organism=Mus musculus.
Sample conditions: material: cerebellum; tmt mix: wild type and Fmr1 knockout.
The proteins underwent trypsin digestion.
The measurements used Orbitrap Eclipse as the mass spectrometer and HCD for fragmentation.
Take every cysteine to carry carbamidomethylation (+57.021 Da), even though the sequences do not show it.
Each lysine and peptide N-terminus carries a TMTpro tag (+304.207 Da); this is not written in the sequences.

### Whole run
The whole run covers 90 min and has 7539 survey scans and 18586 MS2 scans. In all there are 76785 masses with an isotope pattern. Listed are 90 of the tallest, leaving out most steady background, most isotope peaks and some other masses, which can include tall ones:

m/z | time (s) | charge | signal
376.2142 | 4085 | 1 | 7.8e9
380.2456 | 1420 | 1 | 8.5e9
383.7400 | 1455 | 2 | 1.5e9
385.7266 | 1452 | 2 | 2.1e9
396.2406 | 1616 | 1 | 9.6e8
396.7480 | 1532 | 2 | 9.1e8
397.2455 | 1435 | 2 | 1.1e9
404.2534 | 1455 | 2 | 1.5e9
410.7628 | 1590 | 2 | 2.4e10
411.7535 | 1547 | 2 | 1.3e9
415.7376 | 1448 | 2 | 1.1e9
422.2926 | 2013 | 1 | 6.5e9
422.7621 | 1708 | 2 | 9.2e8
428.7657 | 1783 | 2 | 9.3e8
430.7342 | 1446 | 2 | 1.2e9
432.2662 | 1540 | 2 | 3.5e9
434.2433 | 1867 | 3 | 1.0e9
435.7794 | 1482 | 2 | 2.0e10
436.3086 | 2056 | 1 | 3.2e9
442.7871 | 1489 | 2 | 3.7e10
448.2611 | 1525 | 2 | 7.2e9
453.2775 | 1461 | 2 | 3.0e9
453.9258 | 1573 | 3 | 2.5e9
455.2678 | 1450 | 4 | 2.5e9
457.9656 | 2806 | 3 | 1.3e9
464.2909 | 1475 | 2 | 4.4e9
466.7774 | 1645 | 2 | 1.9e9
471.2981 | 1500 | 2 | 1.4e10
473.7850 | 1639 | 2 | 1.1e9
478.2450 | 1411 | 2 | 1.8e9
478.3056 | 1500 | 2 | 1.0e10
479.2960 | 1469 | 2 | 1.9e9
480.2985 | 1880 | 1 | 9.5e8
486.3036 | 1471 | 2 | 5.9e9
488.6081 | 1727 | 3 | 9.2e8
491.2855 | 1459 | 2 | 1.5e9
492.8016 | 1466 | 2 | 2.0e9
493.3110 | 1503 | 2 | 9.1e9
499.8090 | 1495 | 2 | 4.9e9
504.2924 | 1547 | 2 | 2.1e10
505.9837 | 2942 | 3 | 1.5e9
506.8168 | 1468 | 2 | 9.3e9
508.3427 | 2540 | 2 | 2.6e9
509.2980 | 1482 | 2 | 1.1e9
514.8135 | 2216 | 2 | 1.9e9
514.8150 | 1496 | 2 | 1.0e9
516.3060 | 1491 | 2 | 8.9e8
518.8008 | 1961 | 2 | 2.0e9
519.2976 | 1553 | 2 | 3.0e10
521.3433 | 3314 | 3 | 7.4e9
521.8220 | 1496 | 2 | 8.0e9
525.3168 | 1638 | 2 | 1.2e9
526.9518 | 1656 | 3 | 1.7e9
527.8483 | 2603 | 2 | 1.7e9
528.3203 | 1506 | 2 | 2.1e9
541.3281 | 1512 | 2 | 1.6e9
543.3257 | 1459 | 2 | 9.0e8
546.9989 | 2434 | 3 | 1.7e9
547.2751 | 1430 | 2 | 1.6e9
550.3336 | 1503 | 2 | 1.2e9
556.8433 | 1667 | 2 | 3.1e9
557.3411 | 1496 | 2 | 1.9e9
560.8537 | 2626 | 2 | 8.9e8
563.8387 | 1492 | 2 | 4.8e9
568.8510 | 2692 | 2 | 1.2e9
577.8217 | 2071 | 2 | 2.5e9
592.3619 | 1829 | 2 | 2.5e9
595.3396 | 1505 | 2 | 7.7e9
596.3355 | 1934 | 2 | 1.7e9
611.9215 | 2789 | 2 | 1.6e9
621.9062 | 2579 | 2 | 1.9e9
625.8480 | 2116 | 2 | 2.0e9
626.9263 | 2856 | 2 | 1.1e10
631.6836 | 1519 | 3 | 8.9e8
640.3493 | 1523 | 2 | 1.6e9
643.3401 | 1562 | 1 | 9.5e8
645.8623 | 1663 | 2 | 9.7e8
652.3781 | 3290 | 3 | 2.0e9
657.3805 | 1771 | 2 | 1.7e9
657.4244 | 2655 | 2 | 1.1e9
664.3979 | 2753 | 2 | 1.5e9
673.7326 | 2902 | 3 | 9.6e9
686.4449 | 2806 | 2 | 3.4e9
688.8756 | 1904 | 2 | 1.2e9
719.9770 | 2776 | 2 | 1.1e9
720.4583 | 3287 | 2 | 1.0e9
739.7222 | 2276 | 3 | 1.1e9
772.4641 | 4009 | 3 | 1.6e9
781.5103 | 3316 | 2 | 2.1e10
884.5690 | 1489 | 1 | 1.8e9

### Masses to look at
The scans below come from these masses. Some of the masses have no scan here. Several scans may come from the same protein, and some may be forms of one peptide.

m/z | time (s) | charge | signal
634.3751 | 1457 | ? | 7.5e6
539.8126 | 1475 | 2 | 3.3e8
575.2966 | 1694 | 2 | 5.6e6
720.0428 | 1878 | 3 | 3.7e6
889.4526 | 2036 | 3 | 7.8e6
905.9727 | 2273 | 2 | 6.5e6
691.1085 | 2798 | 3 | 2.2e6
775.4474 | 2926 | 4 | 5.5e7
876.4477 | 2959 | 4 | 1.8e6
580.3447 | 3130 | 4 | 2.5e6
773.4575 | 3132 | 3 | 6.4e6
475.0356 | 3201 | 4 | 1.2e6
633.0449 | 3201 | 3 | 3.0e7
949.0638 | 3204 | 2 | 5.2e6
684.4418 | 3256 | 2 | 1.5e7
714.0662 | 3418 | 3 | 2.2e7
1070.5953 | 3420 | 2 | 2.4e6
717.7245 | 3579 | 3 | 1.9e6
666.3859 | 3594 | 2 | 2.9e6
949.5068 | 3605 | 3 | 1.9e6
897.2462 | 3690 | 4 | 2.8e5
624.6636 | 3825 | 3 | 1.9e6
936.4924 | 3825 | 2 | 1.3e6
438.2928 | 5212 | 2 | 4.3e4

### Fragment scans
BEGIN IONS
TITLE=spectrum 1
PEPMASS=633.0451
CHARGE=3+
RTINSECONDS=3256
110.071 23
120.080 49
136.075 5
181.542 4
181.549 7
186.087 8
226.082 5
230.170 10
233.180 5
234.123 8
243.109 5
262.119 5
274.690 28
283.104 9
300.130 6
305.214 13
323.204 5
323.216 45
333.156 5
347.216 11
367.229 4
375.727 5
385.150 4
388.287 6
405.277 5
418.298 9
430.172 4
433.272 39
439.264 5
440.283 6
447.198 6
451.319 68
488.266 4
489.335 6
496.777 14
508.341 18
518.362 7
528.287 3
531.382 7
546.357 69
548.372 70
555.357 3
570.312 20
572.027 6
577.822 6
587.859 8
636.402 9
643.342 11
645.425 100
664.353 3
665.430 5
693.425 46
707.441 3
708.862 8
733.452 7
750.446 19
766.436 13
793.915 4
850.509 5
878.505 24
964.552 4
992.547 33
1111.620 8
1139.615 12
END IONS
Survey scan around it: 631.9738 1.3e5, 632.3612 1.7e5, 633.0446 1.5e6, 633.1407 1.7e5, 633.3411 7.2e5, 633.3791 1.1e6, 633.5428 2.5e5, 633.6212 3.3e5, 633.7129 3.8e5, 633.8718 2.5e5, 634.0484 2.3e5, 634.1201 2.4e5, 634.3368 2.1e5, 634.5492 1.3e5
Explained peaks: y1+ 451.319, y2+ 548.372, y2++ 274.690, y3+ 645.425, y3++ 323.216, b1+ 433.272, b2+ 546.357, b3+ 693.425, b4+ 750.446, b5+ 878.505, b6+ 992.547, b7+ 1139.615, a1+ 405.277, a2+ 518.362, a3+ 665.430, a5+ 850.509, a6+ 964.552, a7+ 1111.620, GQ internal 186.087, NF-CO internal 234.123, QN internal 243.109, NF internal 262.119, GQN internal 300.130, FGQ internal 333.156, FGQN internal 447.198, Imm-F 120.080, cleaved tag 305.214
Sequence: QIFGQNFIPPK (prob. 0.99)
From: Plasma membrane calcium-transporting ATPase 2 (Atp2b2, Q9R0K7)

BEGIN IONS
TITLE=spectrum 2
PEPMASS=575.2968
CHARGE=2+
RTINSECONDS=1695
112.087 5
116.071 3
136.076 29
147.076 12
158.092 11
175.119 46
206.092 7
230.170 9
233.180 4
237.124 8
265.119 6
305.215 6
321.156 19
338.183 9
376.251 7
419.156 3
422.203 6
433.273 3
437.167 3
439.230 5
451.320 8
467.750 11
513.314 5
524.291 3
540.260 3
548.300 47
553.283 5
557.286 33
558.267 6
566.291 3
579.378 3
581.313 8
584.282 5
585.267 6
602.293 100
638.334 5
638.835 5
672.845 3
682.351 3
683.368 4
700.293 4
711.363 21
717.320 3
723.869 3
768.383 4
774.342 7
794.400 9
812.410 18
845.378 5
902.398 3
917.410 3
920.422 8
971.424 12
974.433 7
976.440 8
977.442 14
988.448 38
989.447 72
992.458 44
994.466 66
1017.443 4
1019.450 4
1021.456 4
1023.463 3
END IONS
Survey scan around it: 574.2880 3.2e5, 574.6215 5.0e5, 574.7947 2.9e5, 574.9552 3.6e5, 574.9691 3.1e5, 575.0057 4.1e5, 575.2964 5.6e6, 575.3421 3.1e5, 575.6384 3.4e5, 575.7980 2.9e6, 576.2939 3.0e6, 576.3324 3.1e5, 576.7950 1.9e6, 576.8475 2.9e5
Explained peaks: y1+ 175.119, y2+ 338.183, y3+ 439.230, y4+ 602.293, y5+ 717.320, y6+ 774.342, b1+ 376.251, b2+ 433.273, b3+ 548.300, b4+ 711.363, b5+ 812.410, y1-NH3+ 158.092, y2-NH3+ 321.156, y3-NH3+ 422.203, y4-H2O+ 584.282, y4-NH3+ 585.267, y5-NH3+ 700.293, b5-H2O+ 794.400, a4+ 683.368, p-H2O++ 566.291, YT-CO internal 237.124, YT internal 265.119, GDYT internal 437.167, Imm-R-NH3 112.087, Imm-Y 136.076, cleaved tag 305.215
Sequence: AGDYTYR (prob. 0.99)
From: Zinc finger CCCH type containing 7B (Zc3h7b, F8VPP8)

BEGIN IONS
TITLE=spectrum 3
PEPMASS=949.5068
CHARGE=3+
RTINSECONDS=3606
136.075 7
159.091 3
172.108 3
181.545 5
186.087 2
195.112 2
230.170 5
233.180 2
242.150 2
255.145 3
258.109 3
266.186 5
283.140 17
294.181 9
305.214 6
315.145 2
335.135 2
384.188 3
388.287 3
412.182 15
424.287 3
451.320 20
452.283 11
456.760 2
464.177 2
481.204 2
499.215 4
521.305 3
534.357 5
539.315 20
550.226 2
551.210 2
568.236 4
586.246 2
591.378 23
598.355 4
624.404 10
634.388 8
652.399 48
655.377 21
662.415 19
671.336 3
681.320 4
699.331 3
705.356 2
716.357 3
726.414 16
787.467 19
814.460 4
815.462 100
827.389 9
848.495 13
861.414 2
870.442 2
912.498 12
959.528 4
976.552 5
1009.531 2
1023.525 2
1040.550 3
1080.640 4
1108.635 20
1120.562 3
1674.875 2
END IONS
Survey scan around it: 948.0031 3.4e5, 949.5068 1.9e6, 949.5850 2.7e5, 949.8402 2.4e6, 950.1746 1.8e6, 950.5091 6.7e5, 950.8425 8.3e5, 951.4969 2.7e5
Explained peaks: y1+ 451.320, y2+ 598.355, y3+ 655.377, y4+ 726.414, y6+ 1040.550, b1+ 452.283, b2+ 539.315, b3+ 652.399, b4+ 815.462, b7+ 1108.635, y2-CH4SO+ 534.357, y3-CH4SO+ 591.378, y4-CH4SO+ 662.415, y5-CH4SO+ 848.495, y6-CH4SO+ 976.552, y6-NH3+ 1023.525, y13-CH4SO+ 1674.875, b2-H2O+ 521.305, b3-H2O+ 634.388, a1+ 424.287, a3+ 624.404, a4+ 787.467, a7+ 1080.640, GQ internal 186.087, PP internal 195.112, LQ internal 242.150, QE internal 258.109, PGQ internal 283.140, PPV internal 294.181, QW internal 315.145, PGQE internal 412.182, PGQES internal 499.215, PGQESS internal 586.246, Imm-Y 136.075, Imm-W 159.091, cleaved tag 305.214
Sequence: FSLYPPVPGQESSLQWAGM[+15.9949]K (prob. 0.99)
From: Small ribosomal subunit protein uS11m (Mrps11, Q9DCA2)

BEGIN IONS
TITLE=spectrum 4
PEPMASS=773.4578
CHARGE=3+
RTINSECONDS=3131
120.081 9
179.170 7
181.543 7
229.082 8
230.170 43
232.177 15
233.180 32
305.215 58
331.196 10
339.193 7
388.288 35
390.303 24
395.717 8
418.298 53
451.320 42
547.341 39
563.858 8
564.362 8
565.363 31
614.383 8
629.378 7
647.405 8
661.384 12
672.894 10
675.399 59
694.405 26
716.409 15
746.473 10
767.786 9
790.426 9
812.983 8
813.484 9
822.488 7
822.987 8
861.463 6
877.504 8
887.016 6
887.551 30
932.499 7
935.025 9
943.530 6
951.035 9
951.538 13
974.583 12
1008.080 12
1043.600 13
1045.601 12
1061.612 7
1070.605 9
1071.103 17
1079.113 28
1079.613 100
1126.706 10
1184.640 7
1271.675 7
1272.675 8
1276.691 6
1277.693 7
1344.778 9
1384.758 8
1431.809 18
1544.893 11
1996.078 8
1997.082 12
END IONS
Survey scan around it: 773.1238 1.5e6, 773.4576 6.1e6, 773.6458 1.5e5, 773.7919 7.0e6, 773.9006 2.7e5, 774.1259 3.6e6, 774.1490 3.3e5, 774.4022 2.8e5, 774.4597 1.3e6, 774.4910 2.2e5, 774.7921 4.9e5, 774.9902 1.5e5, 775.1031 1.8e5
Explained peaks: y1+ 451.320, y2+ 565.363, y3+ 694.405, y4+ 1126.706, y4++ 563.858, y5++ 629.378, y6+ 1344.778, y6++ 672.894, y7+ 1431.809, y7++ 716.409, y8+ 1544.893, y9++ 822.488, y11++ 951.035, b1+ 418.298, b2+ 547.341, b3+ 675.399, b5+ 887.551, b6+ 974.583, b7+ 1061.612, b9++ 812.983, b10++ 877.504, y3-NH3++ 339.193, y9-H2O++ 813.484, b7-H2O+ 1043.600, a1+ 390.303, a3+ 647.405, p-NH3+++ 767.786, cleaved tag 305.215, y4++ iso1 564.362, y9++ iso1 822.987, y11++ iso1 951.538
Sequence: LEQVLSSMKENK (prob. 0.99)
From: Isocitrate dehydrogenase [NAD] subunit, mitochondrial (Idh3b, Q91VA7)

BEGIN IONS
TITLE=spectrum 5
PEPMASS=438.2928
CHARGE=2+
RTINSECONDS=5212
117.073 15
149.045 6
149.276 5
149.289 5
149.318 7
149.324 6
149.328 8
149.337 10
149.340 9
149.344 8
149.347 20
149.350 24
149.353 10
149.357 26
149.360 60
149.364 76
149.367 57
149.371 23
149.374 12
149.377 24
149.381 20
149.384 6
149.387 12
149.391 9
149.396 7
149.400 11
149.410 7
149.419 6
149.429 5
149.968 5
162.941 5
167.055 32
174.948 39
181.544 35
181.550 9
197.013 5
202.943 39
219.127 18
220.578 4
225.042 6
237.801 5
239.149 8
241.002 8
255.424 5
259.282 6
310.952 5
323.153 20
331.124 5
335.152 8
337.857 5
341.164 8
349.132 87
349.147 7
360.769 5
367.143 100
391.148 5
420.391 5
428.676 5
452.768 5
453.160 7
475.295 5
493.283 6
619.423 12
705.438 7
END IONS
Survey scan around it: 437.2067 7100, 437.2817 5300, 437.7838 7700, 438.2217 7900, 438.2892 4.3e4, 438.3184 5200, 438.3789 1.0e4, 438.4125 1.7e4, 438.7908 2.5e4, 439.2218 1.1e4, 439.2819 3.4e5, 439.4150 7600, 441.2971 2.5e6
Explained peaks: none
Sequence: unknown

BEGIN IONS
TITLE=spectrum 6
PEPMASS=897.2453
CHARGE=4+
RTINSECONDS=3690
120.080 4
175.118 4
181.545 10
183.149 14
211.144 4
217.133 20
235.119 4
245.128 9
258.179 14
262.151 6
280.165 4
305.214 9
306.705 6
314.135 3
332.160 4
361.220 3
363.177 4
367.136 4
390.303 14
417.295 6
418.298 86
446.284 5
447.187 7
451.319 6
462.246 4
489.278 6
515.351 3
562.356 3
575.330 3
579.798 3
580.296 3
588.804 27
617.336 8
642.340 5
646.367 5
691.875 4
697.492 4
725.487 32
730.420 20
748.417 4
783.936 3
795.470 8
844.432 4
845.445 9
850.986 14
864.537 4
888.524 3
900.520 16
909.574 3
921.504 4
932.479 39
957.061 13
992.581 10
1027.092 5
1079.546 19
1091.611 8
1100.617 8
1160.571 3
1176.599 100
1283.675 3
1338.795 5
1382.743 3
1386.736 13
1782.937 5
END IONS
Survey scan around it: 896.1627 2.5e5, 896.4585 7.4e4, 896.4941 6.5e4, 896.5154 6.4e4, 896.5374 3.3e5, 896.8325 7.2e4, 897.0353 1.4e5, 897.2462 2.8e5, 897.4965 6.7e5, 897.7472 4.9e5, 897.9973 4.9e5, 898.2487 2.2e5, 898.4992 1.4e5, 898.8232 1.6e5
Explained peaks: y1+ 175.118, y2+ 262.151, y3+ 361.220, y4+ 489.278, y5+ 617.336, y6+ 730.420, y7+ 845.445, y8+ 932.479, y9+ 1079.546, y10+ 1176.599, y10++ 588.804, y12+ 1386.736, b1+ 418.298, b2+ 515.351, b4+ 725.487, b6+ 909.574, b10+ 1338.795, b13++ 850.986, b14++ 900.520, b15++ 957.061, b16++ 992.581, b18++ 1100.617, y10-H2O++ 579.798, y10-NH3++ 580.296, b17-H2O++ 1027.092, b18-H2O++ 1091.611, a1+ 390.303, a4+ 697.492, PL-CO internal 183.149, PL internal 211.144, PF-CO internal 217.133, PH internal 235.119, PF internal 245.128, SEP internal 314.135, PFS internal 332.160, QPH internal 363.177, PFSD internal 447.187, PHQV internal 462.246, PHQVL internal 575.330, PHQVLA internal 646.367, Imm-F 120.080, cleaved tag 305.214
Sequence: LPPLPSLTSQPHQVLASEPIPFSDLQQVSR (prob. 0.99)
From: Ragulator complex protein LAMTOR1 (Lamtor1, Q9CQ22)

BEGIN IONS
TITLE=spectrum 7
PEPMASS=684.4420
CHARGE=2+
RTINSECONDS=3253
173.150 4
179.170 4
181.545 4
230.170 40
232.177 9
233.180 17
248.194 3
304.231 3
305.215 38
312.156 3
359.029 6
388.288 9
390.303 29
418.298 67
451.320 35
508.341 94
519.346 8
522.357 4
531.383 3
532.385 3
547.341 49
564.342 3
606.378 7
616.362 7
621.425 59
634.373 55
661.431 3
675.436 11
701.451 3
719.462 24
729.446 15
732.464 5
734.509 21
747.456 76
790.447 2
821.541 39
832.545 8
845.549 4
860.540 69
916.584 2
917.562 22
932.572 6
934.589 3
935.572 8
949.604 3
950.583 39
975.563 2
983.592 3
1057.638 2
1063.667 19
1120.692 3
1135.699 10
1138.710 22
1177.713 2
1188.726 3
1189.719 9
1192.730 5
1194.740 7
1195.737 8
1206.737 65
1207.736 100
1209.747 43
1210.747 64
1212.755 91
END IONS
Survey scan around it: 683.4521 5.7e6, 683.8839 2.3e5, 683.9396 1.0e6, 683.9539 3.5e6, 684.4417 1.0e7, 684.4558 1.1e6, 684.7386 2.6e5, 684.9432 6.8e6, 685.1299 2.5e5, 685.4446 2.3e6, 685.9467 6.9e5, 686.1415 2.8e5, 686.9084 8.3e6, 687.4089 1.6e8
Explained peaks: y1+ 451.320, y2+ 508.341, y3+ 621.425, y4+ 734.509, y5+ 821.541, y6+ 950.583, b1+ 418.298, b2+ 547.341, b3+ 634.373, b4+ 747.456, b5+ 860.540, b6+ 917.562, y6-H2O+ 932.572, b3-H2O+ 616.362, b4-H2O+ 729.446, a1+ 390.303, a2+ 519.346, a3+ 606.378, a4+ 719.462, a5+ 832.545, p-H2O++ 675.436, cleaved tag 305.215
Sequence: LESLLGK (prob. 0.30) / LESLIGK (prob. 0.30) / LESILGK (prob. 0.30)
I/L variants: identical fragment masses.
From: VIP peptides (Vip, P32648) (or a close relative)

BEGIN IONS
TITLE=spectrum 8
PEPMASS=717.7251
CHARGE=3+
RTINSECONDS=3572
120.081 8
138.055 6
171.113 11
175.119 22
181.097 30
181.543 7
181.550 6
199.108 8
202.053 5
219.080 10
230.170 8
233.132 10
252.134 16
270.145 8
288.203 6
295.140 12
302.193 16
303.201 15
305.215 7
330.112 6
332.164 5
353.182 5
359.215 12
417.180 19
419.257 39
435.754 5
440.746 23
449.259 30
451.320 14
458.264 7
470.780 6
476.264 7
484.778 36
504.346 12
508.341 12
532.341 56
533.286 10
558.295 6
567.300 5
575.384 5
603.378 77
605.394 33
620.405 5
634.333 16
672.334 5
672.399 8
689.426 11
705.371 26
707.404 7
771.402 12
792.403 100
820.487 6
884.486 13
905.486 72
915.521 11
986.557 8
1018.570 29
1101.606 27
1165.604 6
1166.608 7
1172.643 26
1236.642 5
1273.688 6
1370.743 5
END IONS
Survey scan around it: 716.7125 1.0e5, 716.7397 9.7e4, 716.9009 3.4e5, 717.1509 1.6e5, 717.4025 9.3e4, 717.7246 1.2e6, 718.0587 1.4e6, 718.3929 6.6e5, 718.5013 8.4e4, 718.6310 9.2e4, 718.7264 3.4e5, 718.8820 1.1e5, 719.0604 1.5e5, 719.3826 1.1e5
Explained peaks: y1+ 175.119, y2+ 288.203, y4+ 533.286, y5+ 634.333, y6+ 705.371, y7+ 792.403, y8+ 905.486, y9+ 1018.570, y10+ 1165.604, y11+ 1236.642, b1+ 419.257, b2+ 532.341, b3+ 603.378, b6+ 915.521, b7+ 986.557, y10-CH4SO+ 1101.606, y11-CH4SO+ 1172.643, y12-CH4SO+ 1273.688, y13-CH4SO+ 1370.743, a2+ 504.346, a3+ 575.384, PT-CO internal 171.113, PT-H2O internal 181.097, PT internal 199.108, AM[+15.9949] internal 219.080, PTA-H2O internal 252.134, PTA internal 270.145, AM[+15.9949]L internal 332.164, PTAM[+15.9949] internal 417.180, cleaved tag 305.215, y10+ iso1 1166.608
Sequence: NIANPTAM[+15.9949]LLSATNMLR (prob. 0.99)
From: Isocitrate dehydrogenase [NAD] subunit, mitochondrial (Idh3b, Q91VA7)

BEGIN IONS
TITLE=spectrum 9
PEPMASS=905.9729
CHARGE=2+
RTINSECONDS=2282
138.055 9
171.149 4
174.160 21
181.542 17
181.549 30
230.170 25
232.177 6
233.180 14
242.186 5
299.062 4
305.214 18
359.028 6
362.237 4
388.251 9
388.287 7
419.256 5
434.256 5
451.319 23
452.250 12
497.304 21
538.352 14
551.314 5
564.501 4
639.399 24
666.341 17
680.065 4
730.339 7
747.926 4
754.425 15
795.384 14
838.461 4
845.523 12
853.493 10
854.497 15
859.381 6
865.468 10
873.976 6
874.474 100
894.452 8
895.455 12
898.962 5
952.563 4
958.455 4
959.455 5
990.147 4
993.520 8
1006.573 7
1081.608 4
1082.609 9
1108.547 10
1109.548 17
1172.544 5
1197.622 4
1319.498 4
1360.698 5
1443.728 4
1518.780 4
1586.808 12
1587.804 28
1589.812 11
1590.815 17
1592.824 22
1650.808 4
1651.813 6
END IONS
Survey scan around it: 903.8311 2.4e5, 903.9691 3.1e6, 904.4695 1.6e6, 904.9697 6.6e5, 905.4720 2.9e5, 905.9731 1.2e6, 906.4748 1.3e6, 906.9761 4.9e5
Explained peaks: y1+ 451.319, y2+ 538.352, y3+ 639.399, y4+ 754.425, y5+ 853.493, y6+ 952.563, y7+ 1081.608, b1+ 452.250, b3+ 730.339, b4+ 859.381, b5+ 958.455, b7+ 1172.544, b2-CH4SO+ 551.314, b3-CH4SO+ 666.341, b4-CH4SO+ 795.384, b5-CH4SO+ 894.452, b6-CH4SO+ 993.520, b7-CH4SO+ 1108.547, p-CH4SO++ 873.976, cleaved tag 305.214
Sequence: M[+15.9949]YDEVVDTSK (prob. 0.99)
From: Acetoacetyl-CoA synthetase (Aacs, Q9D2R0)

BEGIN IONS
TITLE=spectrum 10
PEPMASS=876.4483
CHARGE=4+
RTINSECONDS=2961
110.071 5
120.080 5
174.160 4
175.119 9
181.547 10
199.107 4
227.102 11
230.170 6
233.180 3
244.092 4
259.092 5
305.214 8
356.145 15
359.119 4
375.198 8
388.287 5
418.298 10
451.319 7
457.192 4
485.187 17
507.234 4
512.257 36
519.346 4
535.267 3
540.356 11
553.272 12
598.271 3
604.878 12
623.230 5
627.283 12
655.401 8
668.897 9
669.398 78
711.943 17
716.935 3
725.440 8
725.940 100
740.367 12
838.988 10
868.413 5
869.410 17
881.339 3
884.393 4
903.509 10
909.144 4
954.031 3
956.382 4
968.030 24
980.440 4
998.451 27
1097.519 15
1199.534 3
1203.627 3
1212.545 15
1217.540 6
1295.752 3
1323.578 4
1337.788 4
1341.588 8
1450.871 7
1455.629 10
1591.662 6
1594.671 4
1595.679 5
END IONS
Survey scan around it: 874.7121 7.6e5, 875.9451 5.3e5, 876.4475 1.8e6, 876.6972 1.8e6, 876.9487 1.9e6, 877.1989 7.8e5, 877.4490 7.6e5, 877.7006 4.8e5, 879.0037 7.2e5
Explained peaks: y1+ 175.119, y3+ 375.198, y4+ 512.257, y5+ 627.283, y6+ 740.367, y7+ 869.410, y8+ 998.451, y9+ 1097.519, y10+ 1212.545, y11+ 1341.588, y12+ 1455.629, b1+ 418.298, b2+ 519.346, b4++ 540.356, b5++ 604.878, b6+ 1337.788, b6++ 669.398, b7+ 1450.871, b7++ 725.940, b9++ 838.988, b10++ 903.509, b11++ 968.030, b15++ 1203.627, y8-H2O+ 980.440, y11-H2O+ 1323.578, b7-H2O++ 716.935, PE-CO internal 199.107, PE internal 227.102, NE internal 244.092, EE internal 259.092, PEE internal 356.145, NED internal 359.119, PEEE internal 485.187, PEEEL internal 598.271, Imm-H 110.071, cleaved tag 305.214
Sequence: LTQKEEIPEEELNEDVEEIDHAER (prob. 0.99)
From: Plasma membrane calcium-transporting ATPase 2 (Atp2b2, Q9R0K7)

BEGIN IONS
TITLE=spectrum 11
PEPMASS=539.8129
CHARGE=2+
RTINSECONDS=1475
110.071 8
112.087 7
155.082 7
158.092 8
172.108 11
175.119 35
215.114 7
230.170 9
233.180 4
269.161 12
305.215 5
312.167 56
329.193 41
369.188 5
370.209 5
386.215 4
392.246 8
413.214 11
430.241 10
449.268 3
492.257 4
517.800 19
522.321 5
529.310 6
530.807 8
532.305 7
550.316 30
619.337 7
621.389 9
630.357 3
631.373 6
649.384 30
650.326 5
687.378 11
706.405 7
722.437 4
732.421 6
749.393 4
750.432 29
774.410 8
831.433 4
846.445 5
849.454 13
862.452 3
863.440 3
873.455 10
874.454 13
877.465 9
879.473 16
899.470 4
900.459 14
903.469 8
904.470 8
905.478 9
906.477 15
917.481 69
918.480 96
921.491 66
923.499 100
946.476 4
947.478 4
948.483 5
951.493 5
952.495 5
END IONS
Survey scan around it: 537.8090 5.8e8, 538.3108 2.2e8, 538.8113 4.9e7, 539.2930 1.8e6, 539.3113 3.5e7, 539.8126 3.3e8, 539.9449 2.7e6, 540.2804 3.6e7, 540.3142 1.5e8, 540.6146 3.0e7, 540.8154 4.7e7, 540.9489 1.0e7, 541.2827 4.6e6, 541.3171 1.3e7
Explained peaks: y1+ 175.119, y3+ 329.193, y4+ 430.241, y5+ 529.310, y6+ 630.357, y7+ 687.378, b1+ 392.246, b2+ 449.268, b3+ 550.316, b4+ 649.384, b5+ 750.432, y1-NH3+ 158.092, y2-NH3+ 215.114, y3-NH3+ 312.167, y4-NH3+ 413.214, b3-H2O+ 532.305, b4-H2O+ 631.373, b5-H2O+ 732.421, a3+ 522.321, a4+ 621.389, a5+ 722.437, p-H2O++ 530.807, Imm-R-NH3 112.087, cleaved tag 305.215
Sequence: SGTVTPGR (prob. 0.99)
From: Neuronal growth regulator 1 (Negr1, Q80Z24)

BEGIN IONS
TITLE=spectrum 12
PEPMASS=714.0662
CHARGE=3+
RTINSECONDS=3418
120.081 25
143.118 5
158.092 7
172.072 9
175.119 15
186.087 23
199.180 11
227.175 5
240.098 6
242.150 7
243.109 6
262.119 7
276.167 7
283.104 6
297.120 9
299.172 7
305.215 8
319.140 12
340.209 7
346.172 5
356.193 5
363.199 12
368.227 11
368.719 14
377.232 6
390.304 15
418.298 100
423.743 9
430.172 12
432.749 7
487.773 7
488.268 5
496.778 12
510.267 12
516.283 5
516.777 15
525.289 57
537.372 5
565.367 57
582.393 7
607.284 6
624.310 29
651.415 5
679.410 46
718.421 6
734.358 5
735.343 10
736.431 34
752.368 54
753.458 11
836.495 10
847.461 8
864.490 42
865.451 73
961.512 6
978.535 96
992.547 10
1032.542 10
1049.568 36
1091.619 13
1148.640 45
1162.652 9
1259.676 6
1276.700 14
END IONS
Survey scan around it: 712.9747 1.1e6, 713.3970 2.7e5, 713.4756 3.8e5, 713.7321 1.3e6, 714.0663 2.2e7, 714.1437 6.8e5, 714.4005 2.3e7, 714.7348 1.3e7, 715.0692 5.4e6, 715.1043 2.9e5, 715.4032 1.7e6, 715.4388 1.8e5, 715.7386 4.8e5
Explained peaks: y1+ 175.119, y2+ 276.167, y3+ 363.199, y4+ 510.267, y5+ 624.310, y6+ 752.368, y7+ 865.451, y8+ 978.535, y9+ 1091.619, y10+ 1148.640, y11+ 1276.700, b1+ 418.298, b2+ 565.367, b3+ 679.410, b4+ 736.431, b5+ 864.490, b6+ 992.547, b7+ 1049.568, b8+ 1162.652, y1-NH3+ 158.092, y3-NH3+ 346.172, y5-NH3+ 607.284, y6-H2O+ 734.358, y6-NH3+ 735.343, y8-NH3+ 961.512, y11-NH3+ 1259.676, b4-H2O+ 718.421, b5-NH3+ 847.461, b7-NH3+ 1032.542, a1+ 390.304, a2+ 537.372, a3+ 651.415, a5+ 836.495, NG internal 172.072, GQ internal 186.087, II-CO internal 199.180, II internal 227.175, IQ internal 242.150, QN internal 243.109, FN internal 262.119, QGI internal 299.172, FNG internal 319.140, IQN internal 356.193, Imm-F 120.081, cleaved tag 305.215
Sequence: LFNGQQGIIIQNFSTR (prob. 0.99)
From: Neuronal growth regulator 1 (Negr1, Q80Z24)

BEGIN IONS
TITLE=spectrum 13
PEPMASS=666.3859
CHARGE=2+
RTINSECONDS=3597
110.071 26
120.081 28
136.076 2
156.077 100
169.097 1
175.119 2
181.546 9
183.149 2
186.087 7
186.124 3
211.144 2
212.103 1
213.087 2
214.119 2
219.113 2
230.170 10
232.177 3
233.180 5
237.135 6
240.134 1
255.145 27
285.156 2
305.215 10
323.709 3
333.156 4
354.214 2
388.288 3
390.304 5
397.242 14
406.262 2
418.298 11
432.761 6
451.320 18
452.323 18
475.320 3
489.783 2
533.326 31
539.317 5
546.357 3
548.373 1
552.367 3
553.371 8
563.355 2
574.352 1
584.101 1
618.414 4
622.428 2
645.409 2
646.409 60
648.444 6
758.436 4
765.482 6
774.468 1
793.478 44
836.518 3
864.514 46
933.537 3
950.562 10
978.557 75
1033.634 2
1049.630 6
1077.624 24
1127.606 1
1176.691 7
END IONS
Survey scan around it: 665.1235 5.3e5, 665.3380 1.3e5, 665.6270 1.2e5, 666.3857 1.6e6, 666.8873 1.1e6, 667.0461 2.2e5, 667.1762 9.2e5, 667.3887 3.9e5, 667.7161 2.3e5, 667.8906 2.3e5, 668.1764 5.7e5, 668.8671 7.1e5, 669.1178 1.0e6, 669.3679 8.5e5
Explained peaks: y1+ 156.077, y2+ 255.145, y3+ 354.214, b1+ 418.298, b2+ 533.326, b3+ 646.409, b4+ 793.478, b5+ 864.514, b6+ 978.557, b7+ 1077.624, b8+ 1176.691, y2-H2O+ 237.135, a1+ 390.304, a3+ 618.414, a4+ 765.482, a5+ 836.518, a6+ 950.562, a7+ 1049.630, AN internal 186.087, NV-CO internal 186.124, NV internal 214.119, FA internal 219.113, ANV internal 285.156, FAN internal 333.156, Imm-H 110.071, Imm-F 120.081, cleaved tag 305.215
Sequence: LDLFANVVH (prob. 0.99)
From: Isocitrate dehydrogenase [NAD] subunit, mitochondrial (Idh3b, Q91VA7)

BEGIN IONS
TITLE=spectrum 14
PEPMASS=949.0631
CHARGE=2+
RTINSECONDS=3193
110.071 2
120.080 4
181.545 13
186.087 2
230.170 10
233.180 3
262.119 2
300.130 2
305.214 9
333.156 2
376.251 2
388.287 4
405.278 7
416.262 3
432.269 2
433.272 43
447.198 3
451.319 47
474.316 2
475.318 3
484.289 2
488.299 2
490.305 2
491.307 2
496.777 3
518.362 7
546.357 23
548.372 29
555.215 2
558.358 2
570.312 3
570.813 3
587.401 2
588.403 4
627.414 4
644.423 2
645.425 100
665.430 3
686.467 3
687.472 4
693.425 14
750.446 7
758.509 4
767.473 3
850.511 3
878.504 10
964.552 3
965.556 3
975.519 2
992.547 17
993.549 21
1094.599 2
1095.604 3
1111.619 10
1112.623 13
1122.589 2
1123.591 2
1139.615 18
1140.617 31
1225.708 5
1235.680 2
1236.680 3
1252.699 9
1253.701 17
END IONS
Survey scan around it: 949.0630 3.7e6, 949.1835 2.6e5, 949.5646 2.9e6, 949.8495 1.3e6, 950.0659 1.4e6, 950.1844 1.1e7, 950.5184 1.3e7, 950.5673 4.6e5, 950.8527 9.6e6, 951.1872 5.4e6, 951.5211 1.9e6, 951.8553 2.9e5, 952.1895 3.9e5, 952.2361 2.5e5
Same neutral mass as scan 1, in a different charge state. Shared peaks include scan 1's b3+, b4+, b5+, b6+, b7+, y1+, y2+ and y3+.
Explained peaks: y1+ 451.319, y2+ 548.372, y3+ 645.425, y4+ 758.509, b1+ 433.272, b2+ 546.357, b3+ 693.425, b4+ 750.446, b5+ 878.504, b6+ 992.547, b7+ 1139.615, b8+ 1252.699, y3-H2O+ 627.414, b6-NH3+ 975.519, b7-NH3+ 1122.589, b8-NH3+ 1235.680, a1+ 405.278, a2+ 518.362, a3+ 665.430, a5+ 850.511, a6+ 964.552, a7+ 1111.619, GQ internal 186.087, NF internal 262.119, GQN internal 300.130, FGQ internal 333.156, FGQN internal 447.198, Imm-F 120.080, cleaved tag 305.214, b6+ iso1 993.549, a7+ iso1 1112.623
Sequence: QIFGQNFIPPK (prob. 0.99)
From: Plasma membrane calcium-transporting ATPase 2 (Atp2b2, Q9R0K7)

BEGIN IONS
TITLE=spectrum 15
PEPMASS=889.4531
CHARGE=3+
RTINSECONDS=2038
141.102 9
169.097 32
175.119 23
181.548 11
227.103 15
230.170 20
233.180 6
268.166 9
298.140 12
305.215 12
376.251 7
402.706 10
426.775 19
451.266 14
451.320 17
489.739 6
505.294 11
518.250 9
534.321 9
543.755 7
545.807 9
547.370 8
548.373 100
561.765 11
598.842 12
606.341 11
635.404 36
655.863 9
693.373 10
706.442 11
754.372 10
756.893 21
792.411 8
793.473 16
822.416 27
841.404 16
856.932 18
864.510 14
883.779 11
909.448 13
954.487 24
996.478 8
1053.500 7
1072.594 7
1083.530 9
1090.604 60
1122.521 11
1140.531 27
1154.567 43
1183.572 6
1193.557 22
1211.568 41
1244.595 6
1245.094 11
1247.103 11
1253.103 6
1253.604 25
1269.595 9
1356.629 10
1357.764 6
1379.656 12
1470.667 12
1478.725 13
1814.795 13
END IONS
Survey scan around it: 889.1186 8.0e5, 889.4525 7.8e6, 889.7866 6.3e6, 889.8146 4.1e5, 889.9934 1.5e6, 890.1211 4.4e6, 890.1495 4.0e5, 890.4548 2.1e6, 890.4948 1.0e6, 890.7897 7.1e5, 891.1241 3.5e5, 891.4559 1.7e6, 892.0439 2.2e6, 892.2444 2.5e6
Explained peaks: y1+ 175.119, y3+ 451.266, y6+ 754.372, y7+ 841.404, y8+ 954.487, y9+ 1083.530, y10+ 1154.567, y11+ 1269.595, y12+ 1356.629, y13+ 1470.667, y16+ 1814.795, b2++ 426.775, b4++ 534.321, b5++ 598.842, b6++ 655.863, b8++ 756.893, b9++ 792.411, b10++ 856.932, p-NH3+++ 883.779, cleaved tag 305.215
Sequence: KDSQENSDAELSSSEYIR (prob. 0.99)
From: Chromosome alignment-maintaining phosphoprotein 1 (Champ1, Q8K327)

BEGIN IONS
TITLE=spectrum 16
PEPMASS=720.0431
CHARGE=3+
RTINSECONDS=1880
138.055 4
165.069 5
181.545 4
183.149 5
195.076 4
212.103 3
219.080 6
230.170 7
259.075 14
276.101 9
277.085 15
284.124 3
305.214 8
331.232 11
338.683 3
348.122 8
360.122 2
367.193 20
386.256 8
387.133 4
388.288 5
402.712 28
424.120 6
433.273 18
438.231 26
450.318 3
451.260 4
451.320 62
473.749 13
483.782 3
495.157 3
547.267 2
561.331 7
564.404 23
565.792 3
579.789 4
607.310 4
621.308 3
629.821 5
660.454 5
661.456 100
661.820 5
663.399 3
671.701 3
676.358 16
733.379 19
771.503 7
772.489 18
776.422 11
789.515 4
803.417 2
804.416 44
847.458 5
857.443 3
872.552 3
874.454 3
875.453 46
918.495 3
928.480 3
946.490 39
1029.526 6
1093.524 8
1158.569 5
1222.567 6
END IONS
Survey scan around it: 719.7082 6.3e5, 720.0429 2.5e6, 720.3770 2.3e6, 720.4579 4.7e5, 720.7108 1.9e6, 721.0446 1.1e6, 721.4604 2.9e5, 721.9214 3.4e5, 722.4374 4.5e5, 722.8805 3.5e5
Explained peaks: y1+ 451.320, y2+ 564.404, y3+ 661.456, y3++ 331.232, y4+ 789.515, b1+ 433.273, b2+ 561.331, b3+ 676.358, b4+ 733.379, b5+ 804.416, b6+ 875.453, b7+ 946.490, b8+ 1093.524, b9+ 1222.567, y4-H2O+ 771.503, y4-NH3+ 772.489, y5-CH4SO+ 872.552, b6-H2O+ 857.443, b7-H2O+ 928.480, b8-CH4SO+ 1029.526, b9-CH4SO+ 1158.569, a5+ 776.422, a6+ 847.458, a7+ 918.495, AM[+15.9949] internal 219.080, M[+15.9949]E-H2O internal 259.075, M[+15.9949]Q internal 276.101, M[+15.9949]E internal 277.085, AM[+15.9949]E internal 348.122, M[+15.9949]EM[+15.9949] internal 424.120, AM[+15.9949]EM[+15.9949] internal 495.157, cleaved tag 305.214
Sequence: QQDGAAAM[+15.9949]EM[+15.9949]QPLK (prob. 0.99)
From: Plasma membrane calcium-transporting ATPase 2 (Atp2b2, Q9R0K7)

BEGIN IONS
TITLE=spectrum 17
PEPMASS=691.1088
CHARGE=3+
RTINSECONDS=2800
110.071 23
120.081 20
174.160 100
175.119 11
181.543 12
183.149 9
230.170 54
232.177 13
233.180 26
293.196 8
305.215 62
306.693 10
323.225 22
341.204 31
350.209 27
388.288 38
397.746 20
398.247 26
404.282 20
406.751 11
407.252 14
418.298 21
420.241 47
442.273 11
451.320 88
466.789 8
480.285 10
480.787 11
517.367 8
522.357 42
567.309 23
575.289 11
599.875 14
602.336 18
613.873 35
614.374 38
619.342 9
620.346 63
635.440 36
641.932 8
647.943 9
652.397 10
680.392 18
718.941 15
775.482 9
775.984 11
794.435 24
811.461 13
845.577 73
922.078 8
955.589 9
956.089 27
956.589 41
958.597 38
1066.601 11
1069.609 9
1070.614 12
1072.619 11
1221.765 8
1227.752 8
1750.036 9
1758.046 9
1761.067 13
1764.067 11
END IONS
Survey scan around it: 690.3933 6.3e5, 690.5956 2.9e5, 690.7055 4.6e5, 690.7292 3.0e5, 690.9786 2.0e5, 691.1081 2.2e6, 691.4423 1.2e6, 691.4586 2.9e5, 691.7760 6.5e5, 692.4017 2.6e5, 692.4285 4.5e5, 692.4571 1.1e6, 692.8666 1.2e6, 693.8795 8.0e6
Explained peaks: y1+ 451.320, y2+ 522.357, y3+ 635.440, y5+ 845.577, b1+ 420.241, b2+ 567.309, b3+ 680.392, b4+ 794.435, b5++ 613.873, b7++ 718.941, b8++ 775.482, a3+ 652.397, Imm-F 120.081, cleaved tag 305.215, b5++ iso1 614.374, b8++ iso1 775.984
Sequence: DFINKPILAK (prob. 0.99)
From: Phospholipase D1 (Pld1, Q9Z280)

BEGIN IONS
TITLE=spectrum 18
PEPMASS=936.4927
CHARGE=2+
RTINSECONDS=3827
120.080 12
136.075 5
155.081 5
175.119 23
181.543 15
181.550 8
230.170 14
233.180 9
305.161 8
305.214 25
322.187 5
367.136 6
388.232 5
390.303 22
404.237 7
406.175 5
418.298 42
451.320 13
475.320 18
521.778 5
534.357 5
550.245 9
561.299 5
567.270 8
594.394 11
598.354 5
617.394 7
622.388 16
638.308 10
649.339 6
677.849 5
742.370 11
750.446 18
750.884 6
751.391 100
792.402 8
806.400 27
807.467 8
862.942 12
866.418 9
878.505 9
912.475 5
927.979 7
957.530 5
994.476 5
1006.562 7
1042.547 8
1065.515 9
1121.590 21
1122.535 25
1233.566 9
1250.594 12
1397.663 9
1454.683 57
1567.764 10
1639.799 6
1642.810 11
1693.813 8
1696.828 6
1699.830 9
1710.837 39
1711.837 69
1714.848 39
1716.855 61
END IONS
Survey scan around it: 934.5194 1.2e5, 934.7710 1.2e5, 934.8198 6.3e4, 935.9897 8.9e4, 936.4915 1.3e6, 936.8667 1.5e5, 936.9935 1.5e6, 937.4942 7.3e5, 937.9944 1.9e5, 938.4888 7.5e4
Explained peaks: y1+ 175.119, y2+ 322.187, y4+ 567.270, y5+ 638.308, y6+ 751.391, y7+ 866.418, y8+ 994.476, y9+ 1065.515, y10+ 1122.535, y11+ 1250.594, y12+ 1397.663, y13+ 1454.683, b1+ 418.298, b2+ 475.320, b3+ 622.388, b4+ 750.446, b5+ 807.467, b6+ 878.505, b7+ 1006.562, b8+ 1121.590, y2-NH3+ 305.161, y4-NH3+ 550.245, y11-NH3+ 1233.566, a1+ 390.303, a3+ 594.394, p-NH3++ 927.979, Imm-F 120.080, cleaved tag 305.214
Sequence: LGFQGAQDLANMFR (prob. 0.99)
From: NmrA-like family domain-containing protein 1 (Nmral1, Q8K2T1)

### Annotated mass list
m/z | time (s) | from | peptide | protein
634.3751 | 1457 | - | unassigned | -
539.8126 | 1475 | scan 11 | SGTVTPGR | Negr1
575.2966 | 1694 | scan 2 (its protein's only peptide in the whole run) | AGDYTYR | Zc3h7b (rests on one peptide)
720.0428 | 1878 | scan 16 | QQDGAAAM[+15.9949]EM[+15.9949]QPLK | Atp2b2
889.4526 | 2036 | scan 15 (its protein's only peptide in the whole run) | KDSQENSDAELSSSEYIR | Champ1 (rests on one peptide)
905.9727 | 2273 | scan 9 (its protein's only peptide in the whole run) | M[+15.9949]YDEVVDTSK | Aacs (rests on one peptide)
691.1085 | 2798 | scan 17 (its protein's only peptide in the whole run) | DFINKPILAK | Pld1 (rests on one peptide)
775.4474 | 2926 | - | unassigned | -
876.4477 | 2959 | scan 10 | LTQKEEIPEEELNEDVEEIDHAER | Atp2b2
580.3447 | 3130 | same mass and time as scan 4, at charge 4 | LEQVLSSMKENK | Idh3b
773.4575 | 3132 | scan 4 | LEQVLSSMKENK | Idh3b
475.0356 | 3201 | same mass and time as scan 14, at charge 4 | QIFGQNFIPPK | Atp2b2
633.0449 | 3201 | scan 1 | QIFGQNFIPPK | Atp2b2
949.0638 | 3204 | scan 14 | QIFGQNFIPPK | Atp2b2
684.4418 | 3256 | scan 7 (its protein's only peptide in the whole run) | LESLLGK (I or L uncertain) | Vip (or a close relative) (rests on one peptide)
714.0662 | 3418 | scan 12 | LFNGQQGIIIQNFSTR | Negr1
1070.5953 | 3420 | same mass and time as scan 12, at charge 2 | LFNGQQGIIIQNFSTR | Negr1
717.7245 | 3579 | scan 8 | NIANPTAM[+15.9949]LLSATNMLR | Idh3b
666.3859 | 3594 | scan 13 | LDLFANVVH | Idh3b
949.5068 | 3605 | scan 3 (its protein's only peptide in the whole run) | FSLYPPVPGQESSLQWAGM[+15.9949]K | Mrps11 (rests on one peptide)
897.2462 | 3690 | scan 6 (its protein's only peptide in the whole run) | LPPLPSLTSQPHQVLASEPIPFSDLQQVSR | Lamtor1 (rests on one peptide)
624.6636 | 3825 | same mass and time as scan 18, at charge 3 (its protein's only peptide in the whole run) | LGFQGAQDLANMFR | Nmral1 (rests on one peptide)
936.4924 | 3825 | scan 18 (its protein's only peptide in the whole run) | LGFQGAQDLANMFR | Nmral1 (rests on one peptide)
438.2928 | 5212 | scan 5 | unassigned | -

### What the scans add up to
- Scans 1, 10, 14 and 16: 3 peptides of Plasma membrane calcium-transporting ATPase 2 (Atp2b2, Q9R0K7). These scans cover residues 80-90, 305-318 and 1053-1076 of its 1198 residues.
- Scans 4, 8 and 13: 3 peptides of Isocitrate dehydrogenase [NAD] subunit, mitochondrial (Idh3b, Q91VA7). These scans cover residues 96-107, 135-143 and 317-333 of its 384 residues.
- Scans 11 and 12: 2 peptides of Neuronal growth regulator 1 (Negr1, Q80Z24). These scans cover residues 226-233 and 258-273 of its 348 residues.